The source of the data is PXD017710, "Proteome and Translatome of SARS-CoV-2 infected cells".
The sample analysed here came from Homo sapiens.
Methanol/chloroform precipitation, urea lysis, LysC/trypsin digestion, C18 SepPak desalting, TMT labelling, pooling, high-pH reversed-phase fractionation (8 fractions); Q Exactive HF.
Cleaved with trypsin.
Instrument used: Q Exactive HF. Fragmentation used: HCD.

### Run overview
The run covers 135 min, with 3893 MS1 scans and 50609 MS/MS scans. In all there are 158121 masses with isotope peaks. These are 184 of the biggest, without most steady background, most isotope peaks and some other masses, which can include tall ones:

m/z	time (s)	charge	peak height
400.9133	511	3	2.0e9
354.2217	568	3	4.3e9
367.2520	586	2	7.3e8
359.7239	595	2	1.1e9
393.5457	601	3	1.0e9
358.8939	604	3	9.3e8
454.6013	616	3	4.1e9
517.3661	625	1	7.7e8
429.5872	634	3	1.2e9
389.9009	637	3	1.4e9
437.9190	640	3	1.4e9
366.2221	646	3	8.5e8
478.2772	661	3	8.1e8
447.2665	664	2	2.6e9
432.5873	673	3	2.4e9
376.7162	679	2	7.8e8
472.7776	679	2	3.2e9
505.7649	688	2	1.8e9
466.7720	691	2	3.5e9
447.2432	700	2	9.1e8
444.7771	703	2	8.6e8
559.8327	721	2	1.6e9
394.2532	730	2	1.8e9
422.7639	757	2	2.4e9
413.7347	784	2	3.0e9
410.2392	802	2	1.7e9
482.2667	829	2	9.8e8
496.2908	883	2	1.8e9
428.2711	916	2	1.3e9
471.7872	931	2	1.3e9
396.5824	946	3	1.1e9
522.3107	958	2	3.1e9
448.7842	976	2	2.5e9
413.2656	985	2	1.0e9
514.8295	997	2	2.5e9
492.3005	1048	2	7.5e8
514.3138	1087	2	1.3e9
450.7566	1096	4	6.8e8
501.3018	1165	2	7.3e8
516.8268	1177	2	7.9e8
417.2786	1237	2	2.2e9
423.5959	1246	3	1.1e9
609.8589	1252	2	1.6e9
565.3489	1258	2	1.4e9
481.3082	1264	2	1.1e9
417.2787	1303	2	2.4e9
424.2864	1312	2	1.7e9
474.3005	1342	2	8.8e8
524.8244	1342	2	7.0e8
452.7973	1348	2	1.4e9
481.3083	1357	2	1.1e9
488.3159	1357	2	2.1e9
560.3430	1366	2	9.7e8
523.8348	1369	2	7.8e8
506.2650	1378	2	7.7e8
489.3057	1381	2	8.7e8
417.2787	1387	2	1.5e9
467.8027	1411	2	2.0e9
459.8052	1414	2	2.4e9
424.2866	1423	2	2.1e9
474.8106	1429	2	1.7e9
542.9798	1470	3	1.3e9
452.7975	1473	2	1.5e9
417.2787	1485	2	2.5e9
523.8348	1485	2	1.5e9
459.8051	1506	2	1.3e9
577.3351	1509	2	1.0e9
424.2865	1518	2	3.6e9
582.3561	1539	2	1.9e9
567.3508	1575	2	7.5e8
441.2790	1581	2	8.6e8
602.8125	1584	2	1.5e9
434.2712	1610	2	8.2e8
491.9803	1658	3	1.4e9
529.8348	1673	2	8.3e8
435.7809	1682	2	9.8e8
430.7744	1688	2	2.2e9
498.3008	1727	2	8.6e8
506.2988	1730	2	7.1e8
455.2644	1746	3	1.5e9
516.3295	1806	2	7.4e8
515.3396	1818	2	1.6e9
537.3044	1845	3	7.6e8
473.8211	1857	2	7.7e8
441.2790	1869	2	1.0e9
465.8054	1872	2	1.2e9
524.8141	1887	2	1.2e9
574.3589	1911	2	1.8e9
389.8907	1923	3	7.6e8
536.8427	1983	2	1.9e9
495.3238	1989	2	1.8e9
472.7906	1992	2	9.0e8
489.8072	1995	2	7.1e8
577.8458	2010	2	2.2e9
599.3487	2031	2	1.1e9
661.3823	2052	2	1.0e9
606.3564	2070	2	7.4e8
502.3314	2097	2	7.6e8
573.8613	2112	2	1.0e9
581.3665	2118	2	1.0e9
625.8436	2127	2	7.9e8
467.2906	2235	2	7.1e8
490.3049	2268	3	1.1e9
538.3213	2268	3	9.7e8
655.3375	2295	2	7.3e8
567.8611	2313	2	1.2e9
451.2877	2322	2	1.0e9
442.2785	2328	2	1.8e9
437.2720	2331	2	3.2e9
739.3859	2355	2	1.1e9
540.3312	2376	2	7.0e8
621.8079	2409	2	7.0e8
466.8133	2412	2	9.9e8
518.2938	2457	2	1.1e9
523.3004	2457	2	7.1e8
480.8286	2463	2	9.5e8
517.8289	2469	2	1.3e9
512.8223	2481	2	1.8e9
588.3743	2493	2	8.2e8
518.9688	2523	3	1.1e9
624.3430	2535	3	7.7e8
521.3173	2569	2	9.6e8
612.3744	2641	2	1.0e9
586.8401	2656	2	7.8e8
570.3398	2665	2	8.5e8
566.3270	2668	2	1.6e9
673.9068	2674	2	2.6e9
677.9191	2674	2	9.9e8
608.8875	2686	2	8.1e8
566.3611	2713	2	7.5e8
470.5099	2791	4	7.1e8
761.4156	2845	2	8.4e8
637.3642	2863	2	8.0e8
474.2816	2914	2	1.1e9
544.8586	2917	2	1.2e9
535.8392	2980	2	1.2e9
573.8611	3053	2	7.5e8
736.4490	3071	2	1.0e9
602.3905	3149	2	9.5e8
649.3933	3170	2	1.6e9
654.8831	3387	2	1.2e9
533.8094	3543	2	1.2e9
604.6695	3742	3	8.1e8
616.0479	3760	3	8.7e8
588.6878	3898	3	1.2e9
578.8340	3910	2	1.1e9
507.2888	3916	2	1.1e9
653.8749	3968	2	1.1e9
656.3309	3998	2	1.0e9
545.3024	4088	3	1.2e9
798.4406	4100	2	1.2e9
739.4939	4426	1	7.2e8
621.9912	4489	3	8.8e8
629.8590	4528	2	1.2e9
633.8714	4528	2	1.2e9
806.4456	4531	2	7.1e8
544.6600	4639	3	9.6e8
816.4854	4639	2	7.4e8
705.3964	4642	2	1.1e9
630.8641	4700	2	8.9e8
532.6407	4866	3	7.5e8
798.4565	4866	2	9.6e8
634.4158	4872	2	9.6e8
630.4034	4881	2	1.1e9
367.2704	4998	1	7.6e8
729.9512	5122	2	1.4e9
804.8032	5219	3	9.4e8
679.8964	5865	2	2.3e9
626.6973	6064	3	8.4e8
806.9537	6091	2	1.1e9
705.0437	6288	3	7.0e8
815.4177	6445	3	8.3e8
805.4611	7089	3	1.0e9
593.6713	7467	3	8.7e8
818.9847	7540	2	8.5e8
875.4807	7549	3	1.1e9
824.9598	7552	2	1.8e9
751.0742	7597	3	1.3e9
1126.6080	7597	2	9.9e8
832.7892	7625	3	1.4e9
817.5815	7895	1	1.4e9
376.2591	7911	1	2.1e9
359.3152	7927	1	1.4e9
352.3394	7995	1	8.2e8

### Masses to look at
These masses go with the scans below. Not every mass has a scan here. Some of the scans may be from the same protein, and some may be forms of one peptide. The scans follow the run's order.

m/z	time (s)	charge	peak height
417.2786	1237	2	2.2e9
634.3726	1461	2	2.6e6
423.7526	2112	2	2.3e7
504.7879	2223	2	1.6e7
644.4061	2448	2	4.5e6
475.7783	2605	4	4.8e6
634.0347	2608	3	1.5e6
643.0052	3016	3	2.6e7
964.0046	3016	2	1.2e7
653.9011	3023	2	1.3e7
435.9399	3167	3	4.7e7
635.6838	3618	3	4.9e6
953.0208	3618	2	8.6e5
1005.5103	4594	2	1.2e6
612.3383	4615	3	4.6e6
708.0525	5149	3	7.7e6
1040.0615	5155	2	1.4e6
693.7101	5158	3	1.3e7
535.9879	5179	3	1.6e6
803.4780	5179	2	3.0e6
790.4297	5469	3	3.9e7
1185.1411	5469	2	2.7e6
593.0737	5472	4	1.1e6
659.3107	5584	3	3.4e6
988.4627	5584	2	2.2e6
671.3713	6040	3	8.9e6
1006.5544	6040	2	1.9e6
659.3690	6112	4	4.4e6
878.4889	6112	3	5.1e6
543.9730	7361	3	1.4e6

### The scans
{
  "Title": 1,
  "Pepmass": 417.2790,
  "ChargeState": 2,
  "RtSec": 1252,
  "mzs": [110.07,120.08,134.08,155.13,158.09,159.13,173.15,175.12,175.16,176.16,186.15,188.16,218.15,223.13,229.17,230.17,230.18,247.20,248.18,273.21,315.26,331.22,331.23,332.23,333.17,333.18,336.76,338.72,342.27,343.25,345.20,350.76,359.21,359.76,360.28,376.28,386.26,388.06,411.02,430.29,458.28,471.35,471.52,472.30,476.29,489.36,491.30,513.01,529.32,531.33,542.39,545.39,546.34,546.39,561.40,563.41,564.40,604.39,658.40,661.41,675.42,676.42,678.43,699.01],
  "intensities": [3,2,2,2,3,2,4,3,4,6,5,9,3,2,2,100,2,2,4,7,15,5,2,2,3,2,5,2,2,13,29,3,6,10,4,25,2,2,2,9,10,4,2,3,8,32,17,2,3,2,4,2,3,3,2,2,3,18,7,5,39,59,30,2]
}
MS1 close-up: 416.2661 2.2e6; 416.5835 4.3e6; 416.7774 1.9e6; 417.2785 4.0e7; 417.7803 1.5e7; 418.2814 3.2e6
Peptide candidates: unknown

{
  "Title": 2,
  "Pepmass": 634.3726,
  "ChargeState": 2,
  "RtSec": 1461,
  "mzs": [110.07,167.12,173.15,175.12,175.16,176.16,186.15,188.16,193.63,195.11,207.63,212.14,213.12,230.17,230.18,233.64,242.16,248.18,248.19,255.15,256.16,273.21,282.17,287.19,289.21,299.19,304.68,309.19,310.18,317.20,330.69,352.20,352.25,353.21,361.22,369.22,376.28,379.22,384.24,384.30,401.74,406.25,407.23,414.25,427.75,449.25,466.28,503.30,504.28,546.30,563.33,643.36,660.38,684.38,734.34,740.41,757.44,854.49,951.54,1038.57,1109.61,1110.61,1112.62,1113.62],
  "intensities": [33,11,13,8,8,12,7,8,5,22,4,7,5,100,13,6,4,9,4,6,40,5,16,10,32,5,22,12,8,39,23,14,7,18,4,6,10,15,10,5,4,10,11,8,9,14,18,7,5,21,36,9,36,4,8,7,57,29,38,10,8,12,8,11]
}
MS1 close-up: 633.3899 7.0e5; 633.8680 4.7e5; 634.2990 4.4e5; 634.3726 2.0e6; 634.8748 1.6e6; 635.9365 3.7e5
Peptide candidates:
1. [TMT6plex]-SPPPPPPPPR [0.99]
Protein: Sickle tail protein homolog (KIAA1217, Q5T5P2)
Ion assignments: 167.12 = internal PP-CO, 175.12 = y1+, 195.11 = internal PP, 230.17 = whole tag, 255.15 = y2-NH3+, 282.17 = y5++, 289.21 = a1+, 317.20 = b1+, 330.69 = y6++, 352.20 = y3-NH3+, 369.22 = y3+, 379.22 = y7++, 414.25 = b2+, 427.75 = y8++, 449.25 = y4-NH3+, 466.28 = y4+, 546.30 = y5-NH3+, 563.33 = y5+, 643.36 = y6-NH3+, 660.38 = y6+, 740.41 = y7-NH3+, 757.44 = y7+, 854.49 = y8+, 951.54 = y9+

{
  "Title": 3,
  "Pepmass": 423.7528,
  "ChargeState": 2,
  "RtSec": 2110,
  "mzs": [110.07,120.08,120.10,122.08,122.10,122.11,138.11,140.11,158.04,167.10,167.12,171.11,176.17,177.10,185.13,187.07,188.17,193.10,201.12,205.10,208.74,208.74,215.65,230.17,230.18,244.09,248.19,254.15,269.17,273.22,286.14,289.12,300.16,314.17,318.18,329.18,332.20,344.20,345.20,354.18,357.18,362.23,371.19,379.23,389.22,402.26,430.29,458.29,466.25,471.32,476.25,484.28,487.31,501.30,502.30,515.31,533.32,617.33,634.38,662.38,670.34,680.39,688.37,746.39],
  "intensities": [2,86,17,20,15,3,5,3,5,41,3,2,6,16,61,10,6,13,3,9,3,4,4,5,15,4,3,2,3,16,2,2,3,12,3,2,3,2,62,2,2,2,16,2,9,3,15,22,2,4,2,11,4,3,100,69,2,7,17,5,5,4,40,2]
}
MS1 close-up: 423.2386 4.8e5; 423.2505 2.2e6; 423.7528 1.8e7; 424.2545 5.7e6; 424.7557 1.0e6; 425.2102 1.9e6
Peptide candidates: none found

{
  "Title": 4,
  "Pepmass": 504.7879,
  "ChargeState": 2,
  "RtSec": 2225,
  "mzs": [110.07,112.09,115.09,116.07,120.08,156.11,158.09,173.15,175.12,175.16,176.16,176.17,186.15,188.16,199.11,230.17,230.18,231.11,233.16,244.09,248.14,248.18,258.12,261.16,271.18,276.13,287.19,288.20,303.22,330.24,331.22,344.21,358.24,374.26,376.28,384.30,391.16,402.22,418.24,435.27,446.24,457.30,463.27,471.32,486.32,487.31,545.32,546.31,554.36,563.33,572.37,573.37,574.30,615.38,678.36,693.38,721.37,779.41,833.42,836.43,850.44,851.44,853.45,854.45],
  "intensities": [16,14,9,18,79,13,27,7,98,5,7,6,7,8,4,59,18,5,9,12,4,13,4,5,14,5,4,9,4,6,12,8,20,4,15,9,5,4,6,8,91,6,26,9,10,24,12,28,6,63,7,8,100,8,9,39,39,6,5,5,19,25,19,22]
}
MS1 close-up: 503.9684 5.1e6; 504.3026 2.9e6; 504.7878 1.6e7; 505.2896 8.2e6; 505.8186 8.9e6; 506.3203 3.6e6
Peptide candidates:
1. [TMT6plex]-TDFAGLR [0.75]
Protein: Slit homolog 2 protein (SLIT2, O94813), if the peptide is right
Ion assignments: 112.09 = imm. R-NH3, 120.08 = imm. F, 158.09 = y1-NH3+, 175.12 = y1+, 230.17 = whole tag, 271.18 = y2-NH3+, 276.13 = internal FAG, 288.20 = y2+, 303.22 = a1+, 331.22 = b1+, 391.16 = internal DFAG, 446.24 = b2+, 546.31 = y5-NH3+, 563.33 = y5+, 678.36 = y6+, 693.38 = a5+, 721.37 = b5+

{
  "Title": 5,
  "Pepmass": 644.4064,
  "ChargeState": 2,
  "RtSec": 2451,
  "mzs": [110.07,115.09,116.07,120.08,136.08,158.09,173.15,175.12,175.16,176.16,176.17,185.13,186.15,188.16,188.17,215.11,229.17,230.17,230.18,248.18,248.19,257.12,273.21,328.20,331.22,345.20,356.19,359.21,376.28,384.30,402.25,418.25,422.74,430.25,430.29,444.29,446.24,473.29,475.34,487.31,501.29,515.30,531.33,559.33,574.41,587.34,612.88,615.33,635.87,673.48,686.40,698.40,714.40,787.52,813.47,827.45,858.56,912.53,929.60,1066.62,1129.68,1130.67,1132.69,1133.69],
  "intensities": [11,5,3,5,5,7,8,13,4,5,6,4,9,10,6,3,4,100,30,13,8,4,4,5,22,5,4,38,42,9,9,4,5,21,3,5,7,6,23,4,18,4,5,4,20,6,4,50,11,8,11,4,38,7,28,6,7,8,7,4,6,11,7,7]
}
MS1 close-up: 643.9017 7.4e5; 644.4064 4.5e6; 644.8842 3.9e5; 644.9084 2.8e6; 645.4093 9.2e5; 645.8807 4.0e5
Peptide candidates:
1. [TMT6plex]-EAANVVVK[TMT6plex] [0.99]
Protein: ATP-dependent DNA helicase Q5 (RECQL5, O94762)
Ion assignments: 230.17 = whole tag, 257.12 = internal AAN, 331.22 = a1+, 356.19 = internal AANV, 359.21 = b1+, 376.28 = y1+, 402.25 = a2+, 430.25 = b2+, 473.29 = a3+, 475.34 = y2+, 501.29 = b3+, 574.41 = y3+, 587.34 = a4+, 615.33 = b4+, 673.48 = y4+, 686.40 = a5+, 714.40 = b5+, 787.52 = y5+, 813.47 = b6+, 858.56 = y6+, 912.53 = b7+, 929.60 = y7+

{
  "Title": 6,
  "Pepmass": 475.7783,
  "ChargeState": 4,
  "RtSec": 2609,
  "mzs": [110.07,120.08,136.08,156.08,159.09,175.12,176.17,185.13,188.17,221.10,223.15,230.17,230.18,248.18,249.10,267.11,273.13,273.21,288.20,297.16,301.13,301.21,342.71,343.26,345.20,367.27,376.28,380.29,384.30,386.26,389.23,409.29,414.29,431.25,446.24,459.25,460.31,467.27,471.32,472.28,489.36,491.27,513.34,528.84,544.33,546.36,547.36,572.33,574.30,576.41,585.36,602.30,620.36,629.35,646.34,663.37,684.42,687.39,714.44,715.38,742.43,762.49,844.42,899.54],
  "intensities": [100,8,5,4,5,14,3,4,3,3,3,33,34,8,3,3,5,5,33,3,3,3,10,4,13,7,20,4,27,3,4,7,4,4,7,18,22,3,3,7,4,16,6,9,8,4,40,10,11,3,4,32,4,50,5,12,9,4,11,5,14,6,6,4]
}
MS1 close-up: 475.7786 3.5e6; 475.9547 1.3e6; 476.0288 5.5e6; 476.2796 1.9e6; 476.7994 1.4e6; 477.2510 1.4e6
Peptide candidates:
1. [TMT6plex]-DEQIEHWK[TMT6plex]K[TMT6plex] [0.99]
Protein: Lysine-specific histone demethylase 1A (KDM1A, O60341)
Ion assignments: 110.07 = imm. H, 159.09 = imm. W, 230.17 = whole tag, 345.20 = b1+, 367.27 = y2++, 376.28 = y1+, 446.24 = a2+, 460.31 = y3++, 528.84 = y4++, 574.30 = a3+, 602.30 = b3+, 687.39 = a4+, 715.38 = b4+, 844.42 = b5+

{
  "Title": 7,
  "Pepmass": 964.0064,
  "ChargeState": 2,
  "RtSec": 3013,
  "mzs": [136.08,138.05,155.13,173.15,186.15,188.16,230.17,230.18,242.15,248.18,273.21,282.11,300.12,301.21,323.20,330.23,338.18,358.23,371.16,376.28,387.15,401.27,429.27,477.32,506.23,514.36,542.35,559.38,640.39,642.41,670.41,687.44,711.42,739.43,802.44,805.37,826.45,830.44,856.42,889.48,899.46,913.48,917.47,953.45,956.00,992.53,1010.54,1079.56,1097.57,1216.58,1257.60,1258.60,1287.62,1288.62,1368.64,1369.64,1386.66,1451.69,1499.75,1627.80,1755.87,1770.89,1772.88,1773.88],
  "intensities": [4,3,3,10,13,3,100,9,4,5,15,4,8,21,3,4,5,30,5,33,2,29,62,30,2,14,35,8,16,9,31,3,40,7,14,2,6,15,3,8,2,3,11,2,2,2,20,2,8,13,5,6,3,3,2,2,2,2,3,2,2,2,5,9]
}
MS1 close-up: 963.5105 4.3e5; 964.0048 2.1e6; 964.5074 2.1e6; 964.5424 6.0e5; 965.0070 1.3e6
Peptide candidates:
1. [TMT6plex]-AGALQC[Carbamidomethyl]SPSDAYTK[TMT6plex] [0.99]
Protein: Talin-1 (TLN1, Q9Y490)
Ion assignments: 136.08 = imm. Y, 230.17 = whole tag, 242.15 = internal LQ, 273.21 = a1+, 282.11 = internal PSD-H2O, 300.12 = internal PSD, 301.21 = b1+, 330.23 = a2+, 358.23 = b2+, 371.16 = internal PSDA, 376.28 = y1+, 387.15 = internal SPSD, 401.27 = a3+, 429.27 = b3+, 477.32 = y2+, 514.36 = a4+, 542.35 = b4+, 640.39 = y3+, 642.41 = a5+, 670.41 = b5+, 711.42 = y4+, 802.44 = a6+, 826.45 = y5+, 830.44 = b6+, 889.48 = a7+, 899.46 = b7-H2O+, 913.48 = y6+, 917.47 = b7+, 992.53 = y7-H2O+, 1010.54 = y7+, 1079.56 = y8-H2O+, 1097.57 = y8+, 1216.58 = b10+, 1257.60 = y9+, 1258.60 = y9+ 13C, 1287.62 = b11+, 1288.62 = b11+ 13C, 1368.64 = y10-NH3+, 1369.64 = y10-NH3+ 13C

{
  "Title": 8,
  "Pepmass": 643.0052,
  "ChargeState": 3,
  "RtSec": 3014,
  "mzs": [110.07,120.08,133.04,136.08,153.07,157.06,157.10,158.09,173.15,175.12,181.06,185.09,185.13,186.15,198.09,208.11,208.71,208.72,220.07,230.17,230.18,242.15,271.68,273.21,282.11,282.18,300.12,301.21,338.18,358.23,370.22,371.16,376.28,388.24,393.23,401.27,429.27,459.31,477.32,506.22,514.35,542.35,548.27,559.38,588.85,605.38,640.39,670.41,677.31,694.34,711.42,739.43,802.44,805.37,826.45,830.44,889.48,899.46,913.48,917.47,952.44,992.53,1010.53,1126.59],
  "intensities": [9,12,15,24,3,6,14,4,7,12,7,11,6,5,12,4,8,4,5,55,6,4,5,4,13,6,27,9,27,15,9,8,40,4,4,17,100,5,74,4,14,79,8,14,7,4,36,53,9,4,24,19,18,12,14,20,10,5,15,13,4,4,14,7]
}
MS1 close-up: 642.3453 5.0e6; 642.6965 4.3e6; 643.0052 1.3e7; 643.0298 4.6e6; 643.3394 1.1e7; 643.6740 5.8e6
The same neutral mass as scan 7, in a different charge state and at about the same time. The peaks in common include scan 7's b7+, y1+, y2+, y3+, y4+, y5+, y6+ and y7+.
Peptide candidates:
1. [TMT6plex]-AGALQC[Carbamidomethyl]SPSDAYTK[TMT6plex] [0.99]
Protein: Talin-1 (TLN1, Q9Y490)
Ion assignments: 133.04 = imm. C(cam), 136.08 = imm. Y, 157.10 = internal SP-CO, 185.09 = internal SP, 185.13 = internal AL, 230.17 = whole tag, 242.15 = internal LQ, 273.21 = a1+, 282.11 = internal PSD-H2O, 300.12 = internal PSD, 301.21 = b1+, 358.23 = b2+, 371.16 = internal PSDA, 376.28 = y1+, 401.27 = a3+, 429.27 = b3+, 459.31 = y2-H2O+, 477.32 = y2+, 514.35 = a4+, 542.35 = b4+, 640.39 = y3+, 670.41 = b5+, 711.42 = y4+, 802.44 = a6+, 826.45 = y5+, 830.44 = b6+, 889.48 = a7+, 899.46 = b7-H2O+, 913.48 = y6+, 917.47 = b7+, 992.53 = y7-H2O+, 1010.53 = y7+

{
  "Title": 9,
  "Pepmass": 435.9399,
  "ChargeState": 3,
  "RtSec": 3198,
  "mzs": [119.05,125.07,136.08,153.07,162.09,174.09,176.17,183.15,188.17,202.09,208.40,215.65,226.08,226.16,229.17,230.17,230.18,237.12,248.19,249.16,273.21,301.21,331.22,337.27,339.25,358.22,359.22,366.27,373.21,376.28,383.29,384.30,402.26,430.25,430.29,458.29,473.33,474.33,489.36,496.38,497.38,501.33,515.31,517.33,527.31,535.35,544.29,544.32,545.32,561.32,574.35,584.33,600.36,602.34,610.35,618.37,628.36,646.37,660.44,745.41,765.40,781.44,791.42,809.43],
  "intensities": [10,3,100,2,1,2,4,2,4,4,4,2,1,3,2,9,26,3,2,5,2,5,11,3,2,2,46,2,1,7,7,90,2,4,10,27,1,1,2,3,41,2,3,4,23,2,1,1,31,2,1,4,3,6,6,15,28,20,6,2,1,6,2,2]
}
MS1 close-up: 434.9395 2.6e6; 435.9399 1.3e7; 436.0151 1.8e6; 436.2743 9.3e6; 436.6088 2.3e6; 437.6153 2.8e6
Peptide candidates: unknown

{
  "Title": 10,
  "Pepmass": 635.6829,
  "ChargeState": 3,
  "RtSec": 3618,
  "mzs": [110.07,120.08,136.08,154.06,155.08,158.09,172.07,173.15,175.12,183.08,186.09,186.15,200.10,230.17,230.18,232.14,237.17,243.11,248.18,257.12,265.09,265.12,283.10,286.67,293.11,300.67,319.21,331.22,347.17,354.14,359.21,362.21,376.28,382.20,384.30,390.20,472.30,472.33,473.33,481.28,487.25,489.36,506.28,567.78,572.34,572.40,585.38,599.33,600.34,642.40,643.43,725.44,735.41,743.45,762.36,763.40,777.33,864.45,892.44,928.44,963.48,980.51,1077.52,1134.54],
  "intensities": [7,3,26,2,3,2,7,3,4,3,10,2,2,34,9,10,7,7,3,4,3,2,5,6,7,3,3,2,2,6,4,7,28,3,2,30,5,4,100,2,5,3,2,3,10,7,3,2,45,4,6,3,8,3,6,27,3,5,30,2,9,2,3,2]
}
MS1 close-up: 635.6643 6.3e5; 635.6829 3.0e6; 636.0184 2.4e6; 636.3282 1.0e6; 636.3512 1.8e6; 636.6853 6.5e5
Peptide candidates:
1. [TMT6plex]-C[Carbamidomethyl]PLYEANGQAVPK[TMT6plex] [0.99]
Protein: Lysine-specific histone demethylase 1A (KDM1A, O60341)
Ion assignments: 136.08 = imm. Y, 158.09 = internal AN-CO, 172.07 = internal NG, 186.09 = internal AN, 200.10 = internal QA, 230.17 = whole tag, 237.17 = y2++, 243.11 = internal ANG, 257.12 = internal GQA, 265.12 = internal YE-CO, 293.11 = internal YE, 362.21 = a1+, 376.28 = y1+, 390.20 = b1+, 473.33 = y2+, 487.25 = b2+, 572.34 = a3+, 572.40 = y3+, 600.34 = b3+, 643.43 = y4+, 735.41 = a4+, 763.40 = b4+, 864.45 = a5+, 892.44 = b5+, 963.48 = b6+, 1077.52 = b7+, 1134.54 = b8+

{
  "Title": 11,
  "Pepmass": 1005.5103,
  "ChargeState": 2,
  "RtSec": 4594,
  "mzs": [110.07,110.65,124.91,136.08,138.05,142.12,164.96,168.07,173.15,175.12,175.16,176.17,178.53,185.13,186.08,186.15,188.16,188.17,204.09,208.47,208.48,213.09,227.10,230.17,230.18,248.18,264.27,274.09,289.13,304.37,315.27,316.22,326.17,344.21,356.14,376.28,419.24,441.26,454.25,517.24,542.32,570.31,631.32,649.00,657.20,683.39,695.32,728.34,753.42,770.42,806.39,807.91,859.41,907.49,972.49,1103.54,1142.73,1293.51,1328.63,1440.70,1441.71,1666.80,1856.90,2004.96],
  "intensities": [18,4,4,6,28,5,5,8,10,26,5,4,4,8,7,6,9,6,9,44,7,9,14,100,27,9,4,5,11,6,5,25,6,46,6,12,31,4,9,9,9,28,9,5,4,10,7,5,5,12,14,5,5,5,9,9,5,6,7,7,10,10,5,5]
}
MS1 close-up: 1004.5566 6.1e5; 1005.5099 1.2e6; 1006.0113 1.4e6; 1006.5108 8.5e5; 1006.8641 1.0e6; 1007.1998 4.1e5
Peptide candidates:
1. [TMT6plex]-NPEISHMLNNPDIMR [0.99]
Protein: Ubiquilin-1 (UBQLN1, Q9UMX0)
Ion assignments: 110.07 = imm. H, 175.12 = y1+, 230.17 = whole tag, 289.13 = y2-NH3+, 316.22 = a1+, 326.17 = internal PDI, 344.21 = b1+, 356.14 = internal SHM, 419.24 = y3+, 441.26 = b2+, 517.24 = y4-NH3+, 542.32 = a3+, 570.31 = b3+, 631.32 = y5+, 683.39 = b4+, 695.32 = internal PEISHM, 728.34 = y6-NH3+, 770.42 = b5+, 859.41 = y7+, 907.49 = b6+, 972.49 = y8+, 1103.54 = y9+, 1440.70 = y12+, 1441.71 = y12+ 13C, 1666.80 = y14+

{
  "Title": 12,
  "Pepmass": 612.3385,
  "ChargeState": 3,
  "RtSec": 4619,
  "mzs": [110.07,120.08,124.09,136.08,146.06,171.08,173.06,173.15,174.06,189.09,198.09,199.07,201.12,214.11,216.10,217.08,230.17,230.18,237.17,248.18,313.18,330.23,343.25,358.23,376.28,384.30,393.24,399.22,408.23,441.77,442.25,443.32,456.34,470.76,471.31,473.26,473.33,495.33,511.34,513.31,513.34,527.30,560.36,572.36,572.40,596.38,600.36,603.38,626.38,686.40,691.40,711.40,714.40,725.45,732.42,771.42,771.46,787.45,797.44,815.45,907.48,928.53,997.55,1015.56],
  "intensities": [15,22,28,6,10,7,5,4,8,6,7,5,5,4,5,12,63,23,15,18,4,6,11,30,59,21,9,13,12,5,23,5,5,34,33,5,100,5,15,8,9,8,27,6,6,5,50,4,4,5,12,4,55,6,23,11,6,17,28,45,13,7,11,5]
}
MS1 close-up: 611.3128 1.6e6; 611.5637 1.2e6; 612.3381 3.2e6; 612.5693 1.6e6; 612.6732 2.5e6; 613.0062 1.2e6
Peptide candidates:
1. [TMT6plex]-QLENTISEMSPK[TMT6plex] [0.99]
Protein: Sickle tail protein homolog (KIAA1217, Q5T5P2)
Ion assignments: 189.09 = internal SE-CO, 198.09 = internal NT-H2O, 199.07 = internal SE-H2O, 201.12 = internal IS, 216.10 = internal NT, 217.08 = internal SE, 230.17 = whole tag, 237.17 = y2++, 330.23 = a1+, 358.23 = b1+, 376.28 = y1+, 443.32 = a2+, 471.31 = b2+, 473.33 = y2+, 560.36 = y3+, 572.36 = a3+, 600.36 = b3+, 686.40 = a4+, 691.40 = y4+, 714.40 = b4+, 787.45 = a5+, 797.44 = b5-H2O+, 815.45 = b5+, 907.48 = y6+, 928.53 = b6+, 997.55 = b7-H2O+, 1015.56 = b7+

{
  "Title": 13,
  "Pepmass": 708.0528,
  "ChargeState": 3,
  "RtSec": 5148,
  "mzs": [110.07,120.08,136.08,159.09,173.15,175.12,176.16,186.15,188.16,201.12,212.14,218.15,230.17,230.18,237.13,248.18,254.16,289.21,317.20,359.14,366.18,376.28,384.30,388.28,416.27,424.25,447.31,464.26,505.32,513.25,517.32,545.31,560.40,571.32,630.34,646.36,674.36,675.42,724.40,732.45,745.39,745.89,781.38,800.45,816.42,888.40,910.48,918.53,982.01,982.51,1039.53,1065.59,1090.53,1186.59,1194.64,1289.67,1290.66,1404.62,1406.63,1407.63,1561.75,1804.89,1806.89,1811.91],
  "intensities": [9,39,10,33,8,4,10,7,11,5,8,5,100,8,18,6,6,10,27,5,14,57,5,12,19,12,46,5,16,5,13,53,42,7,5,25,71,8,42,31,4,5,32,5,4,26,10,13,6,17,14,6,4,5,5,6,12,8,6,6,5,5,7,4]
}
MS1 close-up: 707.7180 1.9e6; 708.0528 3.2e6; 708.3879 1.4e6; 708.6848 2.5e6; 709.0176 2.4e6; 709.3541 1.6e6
Peptide candidates:
1. [TMT6plex]-SVEEPREFWGDIAK[TMT6plex] picked at isotope +1 [0.99]
Protein: Acetyl-coenzyme A synthetase, cytoplasmic (ACSS2, Q9NR19)
Ion assignments: 120.08 = imm. F, 159.09 = imm. W, 230.17 = whole tag, 254.16 = internal PR, 289.21 = a1+, 317.20 = b1+, 359.14 = internal WGD, 376.28 = y1+, 388.28 = a2+, 416.27 = b2+, 447.31 = y2+, 464.26 = b6++, 517.32 = a3+, 545.31 = b3+, 560.40 = y3+, 646.36 = a4+, 674.36 = b4+, 675.42 = y4+, 724.40 = y10++, 732.45 = y5+, 781.38 = b11++, 910.48 = b6-NH3+, 918.53 = y6+, 1039.53 = b7-NH3+, 1065.59 = y7+, 1186.59 = b8-NH3+, 1194.64 = y8+, 1561.75 = b11+

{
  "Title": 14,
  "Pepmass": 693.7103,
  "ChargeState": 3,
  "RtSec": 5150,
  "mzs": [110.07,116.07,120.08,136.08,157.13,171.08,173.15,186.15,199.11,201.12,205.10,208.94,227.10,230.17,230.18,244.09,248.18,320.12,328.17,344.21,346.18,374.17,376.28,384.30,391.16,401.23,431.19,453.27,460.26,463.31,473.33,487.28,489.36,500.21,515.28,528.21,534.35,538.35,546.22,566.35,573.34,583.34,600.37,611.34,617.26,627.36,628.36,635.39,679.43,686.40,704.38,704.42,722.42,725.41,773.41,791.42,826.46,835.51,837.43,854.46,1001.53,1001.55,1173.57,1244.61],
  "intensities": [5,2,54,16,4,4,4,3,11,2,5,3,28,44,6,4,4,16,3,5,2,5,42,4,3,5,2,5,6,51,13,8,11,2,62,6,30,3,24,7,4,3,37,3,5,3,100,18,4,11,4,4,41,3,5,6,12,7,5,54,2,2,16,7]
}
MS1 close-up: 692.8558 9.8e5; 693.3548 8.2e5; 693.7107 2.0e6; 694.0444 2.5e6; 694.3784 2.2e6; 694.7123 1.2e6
Peptide candidates:
1. [TMT6plex]-NGNLPEFGDAISTASK[TMT6plex] [0.99]
Protein: Talin-1 (TLN1, Q9Y490)
Ion assignments: 120.08 = imm. F, 199.11 = internal PE-CO, 201.12 = internal IS, 205.10 = internal FG, 227.10 = internal PE, 230.17 = whole tag, 244.09 = internal GDA, 320.12 = internal FGD, 344.21 = b1+, 374.17 = internal PEF, 376.28 = y1+, 391.16 = internal FGDA, 401.23 = b2+, 431.19 = internal PEFG, 463.31 = y2+, 487.28 = a3+, 515.28 = b3+, 534.35 = y3+, 546.22 = internal PEFGD, 600.37 = a4+, 611.34 = b4-NH3+, 617.26 = internal PEFGDA, 628.36 = b4+, 635.39 = y4+, 704.42 = y5-H2O+, 722.42 = y5+, 725.41 = b5+, 826.46 = a6+, 835.51 = y6+, 837.43 = b6-NH3+, 854.46 = b6+, 1001.53 = b7+, 1173.57 = b9+, 1244.61 = b10+

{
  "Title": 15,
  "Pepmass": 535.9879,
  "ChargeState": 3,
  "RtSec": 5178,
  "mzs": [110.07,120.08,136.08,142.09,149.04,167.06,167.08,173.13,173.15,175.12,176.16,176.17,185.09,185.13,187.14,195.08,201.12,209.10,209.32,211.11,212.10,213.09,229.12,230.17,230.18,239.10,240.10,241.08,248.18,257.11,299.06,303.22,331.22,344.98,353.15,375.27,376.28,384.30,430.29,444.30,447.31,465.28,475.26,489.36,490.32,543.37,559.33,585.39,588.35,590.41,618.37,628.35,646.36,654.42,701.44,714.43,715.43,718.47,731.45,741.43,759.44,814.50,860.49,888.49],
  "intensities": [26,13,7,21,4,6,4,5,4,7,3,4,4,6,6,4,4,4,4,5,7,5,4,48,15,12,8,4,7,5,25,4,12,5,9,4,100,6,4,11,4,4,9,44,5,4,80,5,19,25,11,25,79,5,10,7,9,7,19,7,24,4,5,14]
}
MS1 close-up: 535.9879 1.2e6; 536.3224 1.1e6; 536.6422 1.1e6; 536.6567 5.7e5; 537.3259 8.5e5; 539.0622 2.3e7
Peptide candidates:
1. [TMT6plex]-TLDSLEQTIK[TMT6plex] [0.99]
Protein: Sickle tail protein homolog (KIAA1217, Q5T5P2)
Ion assignments: 173.13 = internal SL-CO, 201.12 = internal SL, 229.12 = internal LD, 230.17 = whole tag, 303.22 = a1+, 331.22 = b1+, 376.28 = y1+, 444.30 = b2+, 489.36 = y2+, 559.33 = b3+, 590.41 = y3+, 618.37 = a4+, 628.35 = b4-H2O+, 646.36 = b4+, 701.44 = y4-NH3+, 718.47 = y4+, 731.45 = a5+, 741.43 = b5-H2O+, 759.44 = b5+, 860.49 = a6+, 888.49 = b6+

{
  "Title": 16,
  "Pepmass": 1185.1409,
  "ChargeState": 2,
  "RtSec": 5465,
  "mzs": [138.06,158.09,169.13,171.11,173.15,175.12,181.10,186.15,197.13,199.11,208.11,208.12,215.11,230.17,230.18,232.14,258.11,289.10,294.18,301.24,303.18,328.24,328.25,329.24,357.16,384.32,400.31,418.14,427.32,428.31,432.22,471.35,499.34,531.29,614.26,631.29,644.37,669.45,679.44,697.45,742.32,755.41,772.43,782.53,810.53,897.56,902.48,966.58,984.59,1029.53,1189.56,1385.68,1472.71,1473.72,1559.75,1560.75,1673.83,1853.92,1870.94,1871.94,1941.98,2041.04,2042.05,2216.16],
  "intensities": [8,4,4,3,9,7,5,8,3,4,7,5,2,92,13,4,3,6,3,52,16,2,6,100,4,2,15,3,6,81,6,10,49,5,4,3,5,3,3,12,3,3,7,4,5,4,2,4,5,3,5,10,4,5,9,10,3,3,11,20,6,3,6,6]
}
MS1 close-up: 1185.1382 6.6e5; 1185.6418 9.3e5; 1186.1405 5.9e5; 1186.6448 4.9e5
Peptide candidates:
1. [TMT6plex]-VVAPTISSPVC[Carbamidomethyl]QEQLVEAGR [0.99]
Protein: Talin-1 (TLN1, Q9Y490)
Ion assignments: 158.09 = y1-NH3+, 169.13 = internal PV-CO, 171.11 = internal VA, 175.12 = y1+, 181.10 = internal PT-H2O, 197.13 = internal PV, 199.11 = internal PT, 215.11 = y2-NH3+, 230.17 = whole tag, 232.14 = y2+, 258.11 = internal QE, 289.10 = internal C[Carbamidomethyl]Q, 301.24 = a1+, 303.18 = y3+, 329.24 = b1+, 357.16 = internal PVC[Carbamidomethyl], 400.31 = a2+, 418.14 = internal C[Carbamidomethyl]QE, 428.31 = b2+, 432.22 = y4+, 471.35 = a3+, 499.34 = b3+, 531.29 = y5+, 614.26 = internal PVC[Carbamidomethyl]QE, 644.37 = y6+, 669.45 = a5+, 679.44 = b5-H2O+, 697.45 = b5+, 742.32 = internal PVC[Carbamidomethyl]QEQ, 755.41 = y7-NH3+, 772.43 = y7+, 782.53 = a6+, 810.53 = b6+, 897.56 = b7+, 966.58 = b8-H2O+, 984.59 = b8+, 1029.53 = y9+, 1189.56 = y10+, 1385.68 = y12+, 1472.71 = y13+, 1473.72 = y13+ 13C, 1559.75 = y14+, 1560.75 = y14+ 13C, 1870.94 = y17+, 1871.94 = y17+ 13C, 1941.98 = y18+, 2041.04 = y19+

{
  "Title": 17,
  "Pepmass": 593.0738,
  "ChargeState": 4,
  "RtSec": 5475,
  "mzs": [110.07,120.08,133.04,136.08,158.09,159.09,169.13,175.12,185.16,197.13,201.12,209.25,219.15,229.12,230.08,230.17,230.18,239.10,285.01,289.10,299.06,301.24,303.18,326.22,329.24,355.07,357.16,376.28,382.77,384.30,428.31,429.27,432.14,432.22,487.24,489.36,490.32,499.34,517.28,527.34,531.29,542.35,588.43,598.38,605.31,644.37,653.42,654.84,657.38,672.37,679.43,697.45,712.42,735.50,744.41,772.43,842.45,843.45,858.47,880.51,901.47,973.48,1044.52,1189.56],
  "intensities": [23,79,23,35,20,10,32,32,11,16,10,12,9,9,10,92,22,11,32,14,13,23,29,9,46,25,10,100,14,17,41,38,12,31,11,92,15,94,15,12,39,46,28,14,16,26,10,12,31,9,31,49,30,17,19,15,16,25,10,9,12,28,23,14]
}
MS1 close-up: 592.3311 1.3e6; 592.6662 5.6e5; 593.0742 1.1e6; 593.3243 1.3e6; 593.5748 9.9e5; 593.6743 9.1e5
Same neutral mass as scan 16, at another charge and at about the same time. The peaks in common include scan 16's b5+, y1+, y3+, y4+, y5+, y6+, y7+ and y10+.
Peptide candidates:
1. [TMT6plex]-VVAPTISSPVC[Carbamidomethyl]QEQLVEAGR [0.99]
Protein: Talin-1 (TLN1, Q9Y490)
Ion assignments: 133.04 = imm. C(cam), 158.09 = y1-NH3+, 175.12 = y1+, 230.17 = whole tag, 301.24 = a1+, 303.18 = y3+, 329.24 = b1+, 357.16 = internal PVC[Carbamidomethyl], 428.31 = b2+, 432.22 = y4+, 499.34 = b3+, 531.29 = y5+, 644.37 = y6+, 679.43 = b5-H2O+, 697.45 = b5+, 772.43 = y7+, 901.47 = y8+, 1189.56 = y10+

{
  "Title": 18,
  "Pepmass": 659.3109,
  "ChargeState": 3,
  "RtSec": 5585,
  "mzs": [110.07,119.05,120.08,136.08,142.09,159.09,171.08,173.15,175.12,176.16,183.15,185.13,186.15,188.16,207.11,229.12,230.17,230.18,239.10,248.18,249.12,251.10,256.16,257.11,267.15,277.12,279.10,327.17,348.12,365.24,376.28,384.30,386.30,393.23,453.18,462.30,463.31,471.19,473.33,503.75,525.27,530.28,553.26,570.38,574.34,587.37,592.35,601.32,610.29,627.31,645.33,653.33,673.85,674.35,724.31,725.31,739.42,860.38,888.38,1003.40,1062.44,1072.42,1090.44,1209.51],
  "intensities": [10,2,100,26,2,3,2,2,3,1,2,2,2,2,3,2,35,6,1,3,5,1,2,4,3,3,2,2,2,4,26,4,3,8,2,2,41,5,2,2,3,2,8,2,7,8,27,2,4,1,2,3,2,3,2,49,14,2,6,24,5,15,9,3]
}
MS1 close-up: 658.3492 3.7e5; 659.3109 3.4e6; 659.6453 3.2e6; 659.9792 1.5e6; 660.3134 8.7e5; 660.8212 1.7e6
Peptide candidates:
1. [TMT6plex]-YC[Carbamidomethyl]GDYDSFFESK[TMT6plex] [0.99]
Protein: SH3 domain-binding glutamic acid-rich-like protein 2 (SH3BGRL2, Q9UJC5)
Ion assignments: 120.08 = imm. F, 136.08 = imm. Y, 230.17 = whole tag, 249.12 = internal FE-CO, 251.10 = internal DY-CO, 277.12 = internal FE, 279.10 = internal DY, 365.24 = a1+, 376.28 = y1+, 393.23 = b1+, 463.31 = y2+, 525.27 = a2+, 553.26 = b2+, 574.34 = y3-H2O+, 592.35 = y3+, 610.29 = b3+, 725.31 = b4+, 739.42 = y4+, 860.38 = a5+, 888.38 = b5+, 1003.40 = b6+, 1062.44 = a7+, 1072.42 = b7-H2O+, 1090.44 = b7+

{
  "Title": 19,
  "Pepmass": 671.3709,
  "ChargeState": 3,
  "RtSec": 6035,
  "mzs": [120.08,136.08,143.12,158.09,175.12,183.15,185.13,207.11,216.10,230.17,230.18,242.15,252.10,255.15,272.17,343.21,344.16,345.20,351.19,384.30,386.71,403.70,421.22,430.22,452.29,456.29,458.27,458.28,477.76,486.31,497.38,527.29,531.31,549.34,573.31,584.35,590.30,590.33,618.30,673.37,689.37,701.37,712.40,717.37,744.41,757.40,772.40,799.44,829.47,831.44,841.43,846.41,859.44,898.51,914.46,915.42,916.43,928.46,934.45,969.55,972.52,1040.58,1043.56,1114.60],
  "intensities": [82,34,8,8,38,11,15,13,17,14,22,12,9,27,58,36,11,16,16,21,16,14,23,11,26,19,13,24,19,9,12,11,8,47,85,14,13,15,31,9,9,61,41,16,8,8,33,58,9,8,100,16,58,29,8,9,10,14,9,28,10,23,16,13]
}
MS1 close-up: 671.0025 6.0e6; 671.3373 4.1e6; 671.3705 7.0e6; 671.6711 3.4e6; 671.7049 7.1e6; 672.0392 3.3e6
Peptide candidates:
1. [TMT6plex]-DLDQASLAAVSQQLAPR [0.99]
Protein: Talin-1 (TLN1, Q9Y490)
Ion assignments: 158.09 = y1-NH3+, 175.12 = y1+, 185.13 = internal LA, 216.10 = internal SQ, 230.17 = whole tag, 242.15 = internal QL, 255.15 = y2-NH3+, 272.17 = y2+, 343.21 = y3+, 344.16 = internal SQQ, 345.20 = b1+, 456.29 = y4+, 458.28 = b2+, 573.31 = b3+, 584.35 = y5+, 673.37 = a4+, 701.37 = b4+, 712.40 = y6+, 744.41 = a5+, 772.40 = b5+, 799.44 = y7+, 831.44 = a6+, 841.43 = b6-H2O+, 859.44 = b6+, 898.51 = y8+, 969.55 = y9+, 972.52 = b7+, 1040.58 = y10+, 1043.56 = b8+, 1114.60 = b9+

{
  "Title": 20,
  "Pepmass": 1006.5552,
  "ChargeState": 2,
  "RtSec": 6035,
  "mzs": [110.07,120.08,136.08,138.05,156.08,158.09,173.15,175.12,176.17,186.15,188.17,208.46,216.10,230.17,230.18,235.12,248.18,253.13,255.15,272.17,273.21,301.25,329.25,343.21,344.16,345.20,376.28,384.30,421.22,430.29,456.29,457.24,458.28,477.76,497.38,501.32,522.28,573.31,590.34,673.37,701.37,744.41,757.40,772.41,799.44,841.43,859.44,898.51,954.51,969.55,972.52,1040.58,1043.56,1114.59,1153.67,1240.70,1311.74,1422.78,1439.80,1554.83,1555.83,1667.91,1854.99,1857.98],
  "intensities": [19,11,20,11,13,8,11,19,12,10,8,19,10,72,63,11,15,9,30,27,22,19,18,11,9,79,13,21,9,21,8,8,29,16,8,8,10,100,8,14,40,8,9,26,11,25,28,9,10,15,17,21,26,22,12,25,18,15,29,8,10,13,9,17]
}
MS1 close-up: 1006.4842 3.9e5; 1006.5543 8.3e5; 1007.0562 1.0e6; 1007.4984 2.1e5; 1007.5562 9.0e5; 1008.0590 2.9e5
The same neutral mass as scan 19, at another charge and at about the same time. The peaks in common include scan 19's y1+, y2+, y3+, y4+, y7+, y8+, y9+ and y10+.
Peptide candidates:
1. [TMT6plex]-DLDQASLAAVSQQLAPR [0.99]
Protein: Talin-1 (TLN1, Q9Y490)
Ion assignments: 158.09 = y1-NH3+, 175.12 = y1+, 216.10 = internal SQ, 230.17 = whole tag, 255.15 = y2-NH3+, 272.17 = y2+, 343.21 = y3+, 344.16 = internal SQQ, 345.20 = b1+, 430.29 = a2+, 456.29 = y4+, 457.24 = internal SQQL, 458.28 = b2+, 573.31 = b3+, 673.37 = a4+, 701.37 = b4+, 744.41 = a5+, 772.41 = b5+, 799.44 = y7+, 841.43 = b6-H2O+, 859.44 = b6+, 898.51 = y8+, 954.51 = b7-H2O+, 969.55 = y9+, 972.52 = b7+, 1040.58 = y10+, 1043.56 = b8+, 1114.59 = b9+, 1153.67 = y11+, 1240.70 = y12+, 1311.74 = y13+, 1422.78 = y14-NH3+, 1439.80 = y14+, 1554.83 = y15+, 1555.83 = y15+ 13C, 1667.91 = y16+

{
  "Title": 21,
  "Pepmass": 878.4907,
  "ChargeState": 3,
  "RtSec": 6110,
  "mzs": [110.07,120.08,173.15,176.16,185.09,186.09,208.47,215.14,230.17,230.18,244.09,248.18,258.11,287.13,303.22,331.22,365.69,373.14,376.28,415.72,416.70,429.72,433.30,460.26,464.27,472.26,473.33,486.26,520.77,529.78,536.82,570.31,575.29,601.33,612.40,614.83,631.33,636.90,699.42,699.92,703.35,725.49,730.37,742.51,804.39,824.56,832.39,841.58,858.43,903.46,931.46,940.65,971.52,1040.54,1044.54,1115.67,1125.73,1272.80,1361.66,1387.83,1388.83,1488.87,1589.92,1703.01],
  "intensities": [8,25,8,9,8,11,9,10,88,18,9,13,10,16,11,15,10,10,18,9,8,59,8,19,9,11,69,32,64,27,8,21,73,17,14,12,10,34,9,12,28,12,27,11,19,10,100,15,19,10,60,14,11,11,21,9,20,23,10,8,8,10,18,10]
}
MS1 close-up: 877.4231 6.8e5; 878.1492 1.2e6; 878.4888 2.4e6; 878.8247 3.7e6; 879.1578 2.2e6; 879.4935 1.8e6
Peptide candidates:
1. [TMT6plex]-TEDQEVITTDFGQVVLRPK[TMT6plex] [0.99]
Protein: Sickle tail protein homolog (KIAA1217, Q5T5P2)
Ion assignments: 120.08 = imm. F, 186.09 = internal GQ, 215.14 = internal IT, 230.17 = whole tag, 244.09 = internal DQ, 258.11 = internal QE, 303.22 = a1+, 331.22 = b1+, 373.14 = internal EDQ, 376.28 = y1+, 460.26 = b2+, 473.33 = y2+, 575.29 = b3+, 612.40 = y3-NH3+, 636.90 = y9++, 703.35 = b4+, 725.49 = y4-NH3+, 742.51 = y4+, 804.39 = a5+, 824.56 = y5-NH3+, 832.39 = b5+, 841.58 = y5+, 903.46 = a6+, 931.46 = b6+, 940.65 = y6+, 1044.54 = b7+, 1125.73 = y8+, 1272.80 = y9+, 1361.66 = b10+, 1387.83 = y10+, 1388.83 = y10+ 13C, 1488.87 = y11+, 1589.92 = y12+, 1703.01 = y13+

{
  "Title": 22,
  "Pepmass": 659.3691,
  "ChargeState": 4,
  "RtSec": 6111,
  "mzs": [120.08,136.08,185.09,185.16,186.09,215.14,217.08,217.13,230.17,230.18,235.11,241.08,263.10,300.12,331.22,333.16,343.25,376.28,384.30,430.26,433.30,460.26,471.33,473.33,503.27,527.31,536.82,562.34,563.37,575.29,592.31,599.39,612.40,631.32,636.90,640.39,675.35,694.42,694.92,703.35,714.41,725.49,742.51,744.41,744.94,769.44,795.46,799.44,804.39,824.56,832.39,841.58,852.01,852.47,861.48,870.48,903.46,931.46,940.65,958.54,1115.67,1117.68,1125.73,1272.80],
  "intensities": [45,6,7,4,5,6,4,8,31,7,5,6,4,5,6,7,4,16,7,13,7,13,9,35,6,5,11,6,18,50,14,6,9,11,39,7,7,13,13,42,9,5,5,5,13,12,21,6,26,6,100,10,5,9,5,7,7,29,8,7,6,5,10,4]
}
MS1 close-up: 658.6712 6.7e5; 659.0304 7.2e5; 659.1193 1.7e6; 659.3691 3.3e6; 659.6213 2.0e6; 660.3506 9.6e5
Peptide candidates:
1. [TMT6plex]-TEDQEVITTDFGQVVLRPK[TMT6plex] picked at isotope +1 [0.99]
Protein: Sickle tail protein homolog (KIAA1217, Q5T5P2)
Ion assignments: 120.08 = imm. F, 186.09 = internal GQ, 215.14 = internal IT, 217.08 = internal TD, 230.17 = whole tag, 235.11 = internal DF-CO, 263.10 = internal DF, 331.22 = b1+, 333.16 = internal FGQ, 376.28 = y1+, 460.26 = b2+, 473.33 = y2+, 563.37 = y8++, 575.29 = b3+, 612.40 = y3-NH3+, 636.90 = y9++, 675.35 = a4+, 694.42 = y10++, 694.92 = y10++ 13C, 703.35 = b4+, 725.49 = y4-NH3+, 742.51 = y4+, 744.94 = y11++, 795.46 = y12++, 804.39 = a5+, 824.56 = y5-NH3+, 832.39 = b5+, 841.58 = y5+, 852.01 = y13++, 903.46 = a6+, 931.46 = b6+, 940.65 = y6+, 1125.73 = y8+, 1272.80 = y9+

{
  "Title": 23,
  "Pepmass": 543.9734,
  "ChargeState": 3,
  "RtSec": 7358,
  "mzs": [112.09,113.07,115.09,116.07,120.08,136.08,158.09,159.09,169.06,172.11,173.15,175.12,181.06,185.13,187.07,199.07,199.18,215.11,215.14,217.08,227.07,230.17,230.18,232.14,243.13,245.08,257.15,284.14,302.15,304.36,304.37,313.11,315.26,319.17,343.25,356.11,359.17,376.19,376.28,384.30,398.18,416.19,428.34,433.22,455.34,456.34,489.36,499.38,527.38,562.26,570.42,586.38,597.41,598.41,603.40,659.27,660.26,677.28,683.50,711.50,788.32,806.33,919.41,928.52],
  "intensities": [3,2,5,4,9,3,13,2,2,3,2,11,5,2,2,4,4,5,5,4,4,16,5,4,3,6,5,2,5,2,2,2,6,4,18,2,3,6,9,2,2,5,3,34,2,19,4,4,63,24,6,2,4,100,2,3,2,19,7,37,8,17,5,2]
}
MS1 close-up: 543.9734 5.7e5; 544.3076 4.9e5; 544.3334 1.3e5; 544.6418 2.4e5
Peptide candidates:
1. [TMT6plex]-LLAALLEDEGGSGR [0.99]
Protein: Talin-1 (TLN1, Q9Y490)
Ion assignments: 112.09 = imm. R-NH3, 158.09 = y1-NH3+, 169.06 = internal EG-H2O, 175.12 = y1+, 185.13 = internal LA, 187.07 = internal EG, 215.11 = y2-NH3+, 215.14 = internal LE-CO, 217.08 = internal ED-CO, 227.07 = internal ED-H2O, 230.17 = whole tag, 232.14 = y2+, 243.13 = internal LE, 245.08 = internal ED, 302.15 = y3-NH3+, 315.26 = a1+, 319.17 = y3+, 343.25 = b1+, 359.17 = y4-NH3+, 376.19 = y4+, 416.19 = y5-NH3+, 428.34 = a2+, 433.22 = y5+, 456.34 = b2+, 499.38 = a3+, 527.38 = b3+, 562.26 = y6+, 570.42 = a4+, 598.41 = b4+, 659.27 = y7-H2O+, 660.26 = y7-NH3+, 677.28 = y7+, 683.50 = a5+, 711.50 = b5+, 788.32 = y8-H2O+, 806.33 = y8+, 919.41 = y9+

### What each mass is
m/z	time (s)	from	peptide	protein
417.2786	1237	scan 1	not assigned	-
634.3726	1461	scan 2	[TMT6plex]-SPPPPPPPPR	KIAA1217
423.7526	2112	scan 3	not assigned	-
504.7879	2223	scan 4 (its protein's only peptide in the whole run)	[TMT6plex]-TDFAGLR (uncertain)	SLIT2, if the peptide is right (rests on one peptide)
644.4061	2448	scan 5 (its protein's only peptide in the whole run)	[TMT6plex]-EAANVVVK[TMT6plex]	RECQL5 (rests on one peptide)
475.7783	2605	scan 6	[TMT6plex]-DEQIEHWK[TMT6plex]K[TMT6plex]	KDM1A
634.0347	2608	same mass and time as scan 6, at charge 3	[TMT6plex]-DEQIEHWK[TMT6plex]K[TMT6plex]	KDM1A
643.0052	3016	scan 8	[TMT6plex]-AGALQC[Carbamidomethyl]SPSDAYTK[TMT6plex]	TLN1
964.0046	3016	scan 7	[TMT6plex]-AGALQC[Carbamidomethyl]SPSDAYTK[TMT6plex]	TLN1
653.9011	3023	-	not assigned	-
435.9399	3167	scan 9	not assigned	-
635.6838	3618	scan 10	[TMT6plex]-C[Carbamidomethyl]PLYEANGQAVPK[TMT6plex]	KDM1A
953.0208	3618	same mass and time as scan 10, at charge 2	[TMT6plex]-C[Carbamidomethyl]PLYEANGQAVPK[TMT6plex]	KDM1A
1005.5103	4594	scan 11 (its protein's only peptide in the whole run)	[TMT6plex]-NPEISHMLNNPDIMR	UBQLN1 (rests on one peptide)
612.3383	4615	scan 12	[TMT6plex]-QLENTISEMSPK[TMT6plex]	KIAA1217
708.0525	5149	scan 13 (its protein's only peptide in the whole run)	[TMT6plex]-SVEEPREFWGDIAK[TMT6plex] picked at isotope +1	ACSS2 (rests on one peptide)
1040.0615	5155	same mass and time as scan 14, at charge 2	[TMT6plex]-NGNLPEFGDAISTASK[TMT6plex]	TLN1
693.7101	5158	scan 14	[TMT6plex]-NGNLPEFGDAISTASK[TMT6plex]	TLN1
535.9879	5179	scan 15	[TMT6plex]-TLDSLEQTIK[TMT6plex]	KIAA1217
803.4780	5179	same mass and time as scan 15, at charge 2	[TMT6plex]-TLDSLEQTIK[TMT6plex]	KIAA1217
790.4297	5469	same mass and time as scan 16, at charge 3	[TMT6plex]-VVAPTISSPVC[Carbamidomethyl]QEQLVEAGR	TLN1
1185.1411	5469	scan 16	[TMT6plex]-VVAPTISSPVC[Carbamidomethyl]QEQLVEAGR	TLN1
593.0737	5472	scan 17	[TMT6plex]-VVAPTISSPVC[Carbamidomethyl]QEQLVEAGR	TLN1
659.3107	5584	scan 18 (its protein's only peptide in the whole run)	[TMT6plex]-YC[Carbamidomethyl]GDYDSFFESK[TMT6plex]	SH3BGRL2 (rests on one peptide)
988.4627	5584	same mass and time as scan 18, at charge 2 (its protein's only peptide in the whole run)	[TMT6plex]-YC[Carbamidomethyl]GDYDSFFESK[TMT6plex]	SH3BGRL2 (rests on one peptide)
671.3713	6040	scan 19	[TMT6plex]-DLDQASLAAVSQQLAPR	TLN1
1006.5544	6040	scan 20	[TMT6plex]-DLDQASLAAVSQQLAPR	TLN1
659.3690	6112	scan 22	[TMT6plex]-TEDQEVITTDFGQVVLRPK[TMT6plex] picked at isotope +1	KIAA1217
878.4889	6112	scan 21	[TMT6plex]-TEDQEVITTDFGQVVLRPK[TMT6plex]	KIAA1217
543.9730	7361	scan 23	[TMT6plex]-LLAALLEDEGGSGR	TLN1

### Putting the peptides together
- Scans 2, 12, 15, 21 and 22: 4 peptides of Sickle tail protein homolog (KIAA1217, Q5T5P2). These scans cover residues 1044-1053, 1335-1353 and 1665-1686 of its 1943 residues.
- Scans 6 and 10: 2 peptides of Lysine-specific histone demethylase 1A (KDM1A, O60341). These scans cover residues 360-372 and 425-433 of its 852 residues.
- Scans 7, 8, 14, 16, 17, 19, 20 and 23: 5 peptides of Talin-1 (TLN1, Q9Y490). These scans cover residues 593-606, 722-741, 1416-1431, 1674-1690 and 1934-1947 of its 2541 residues.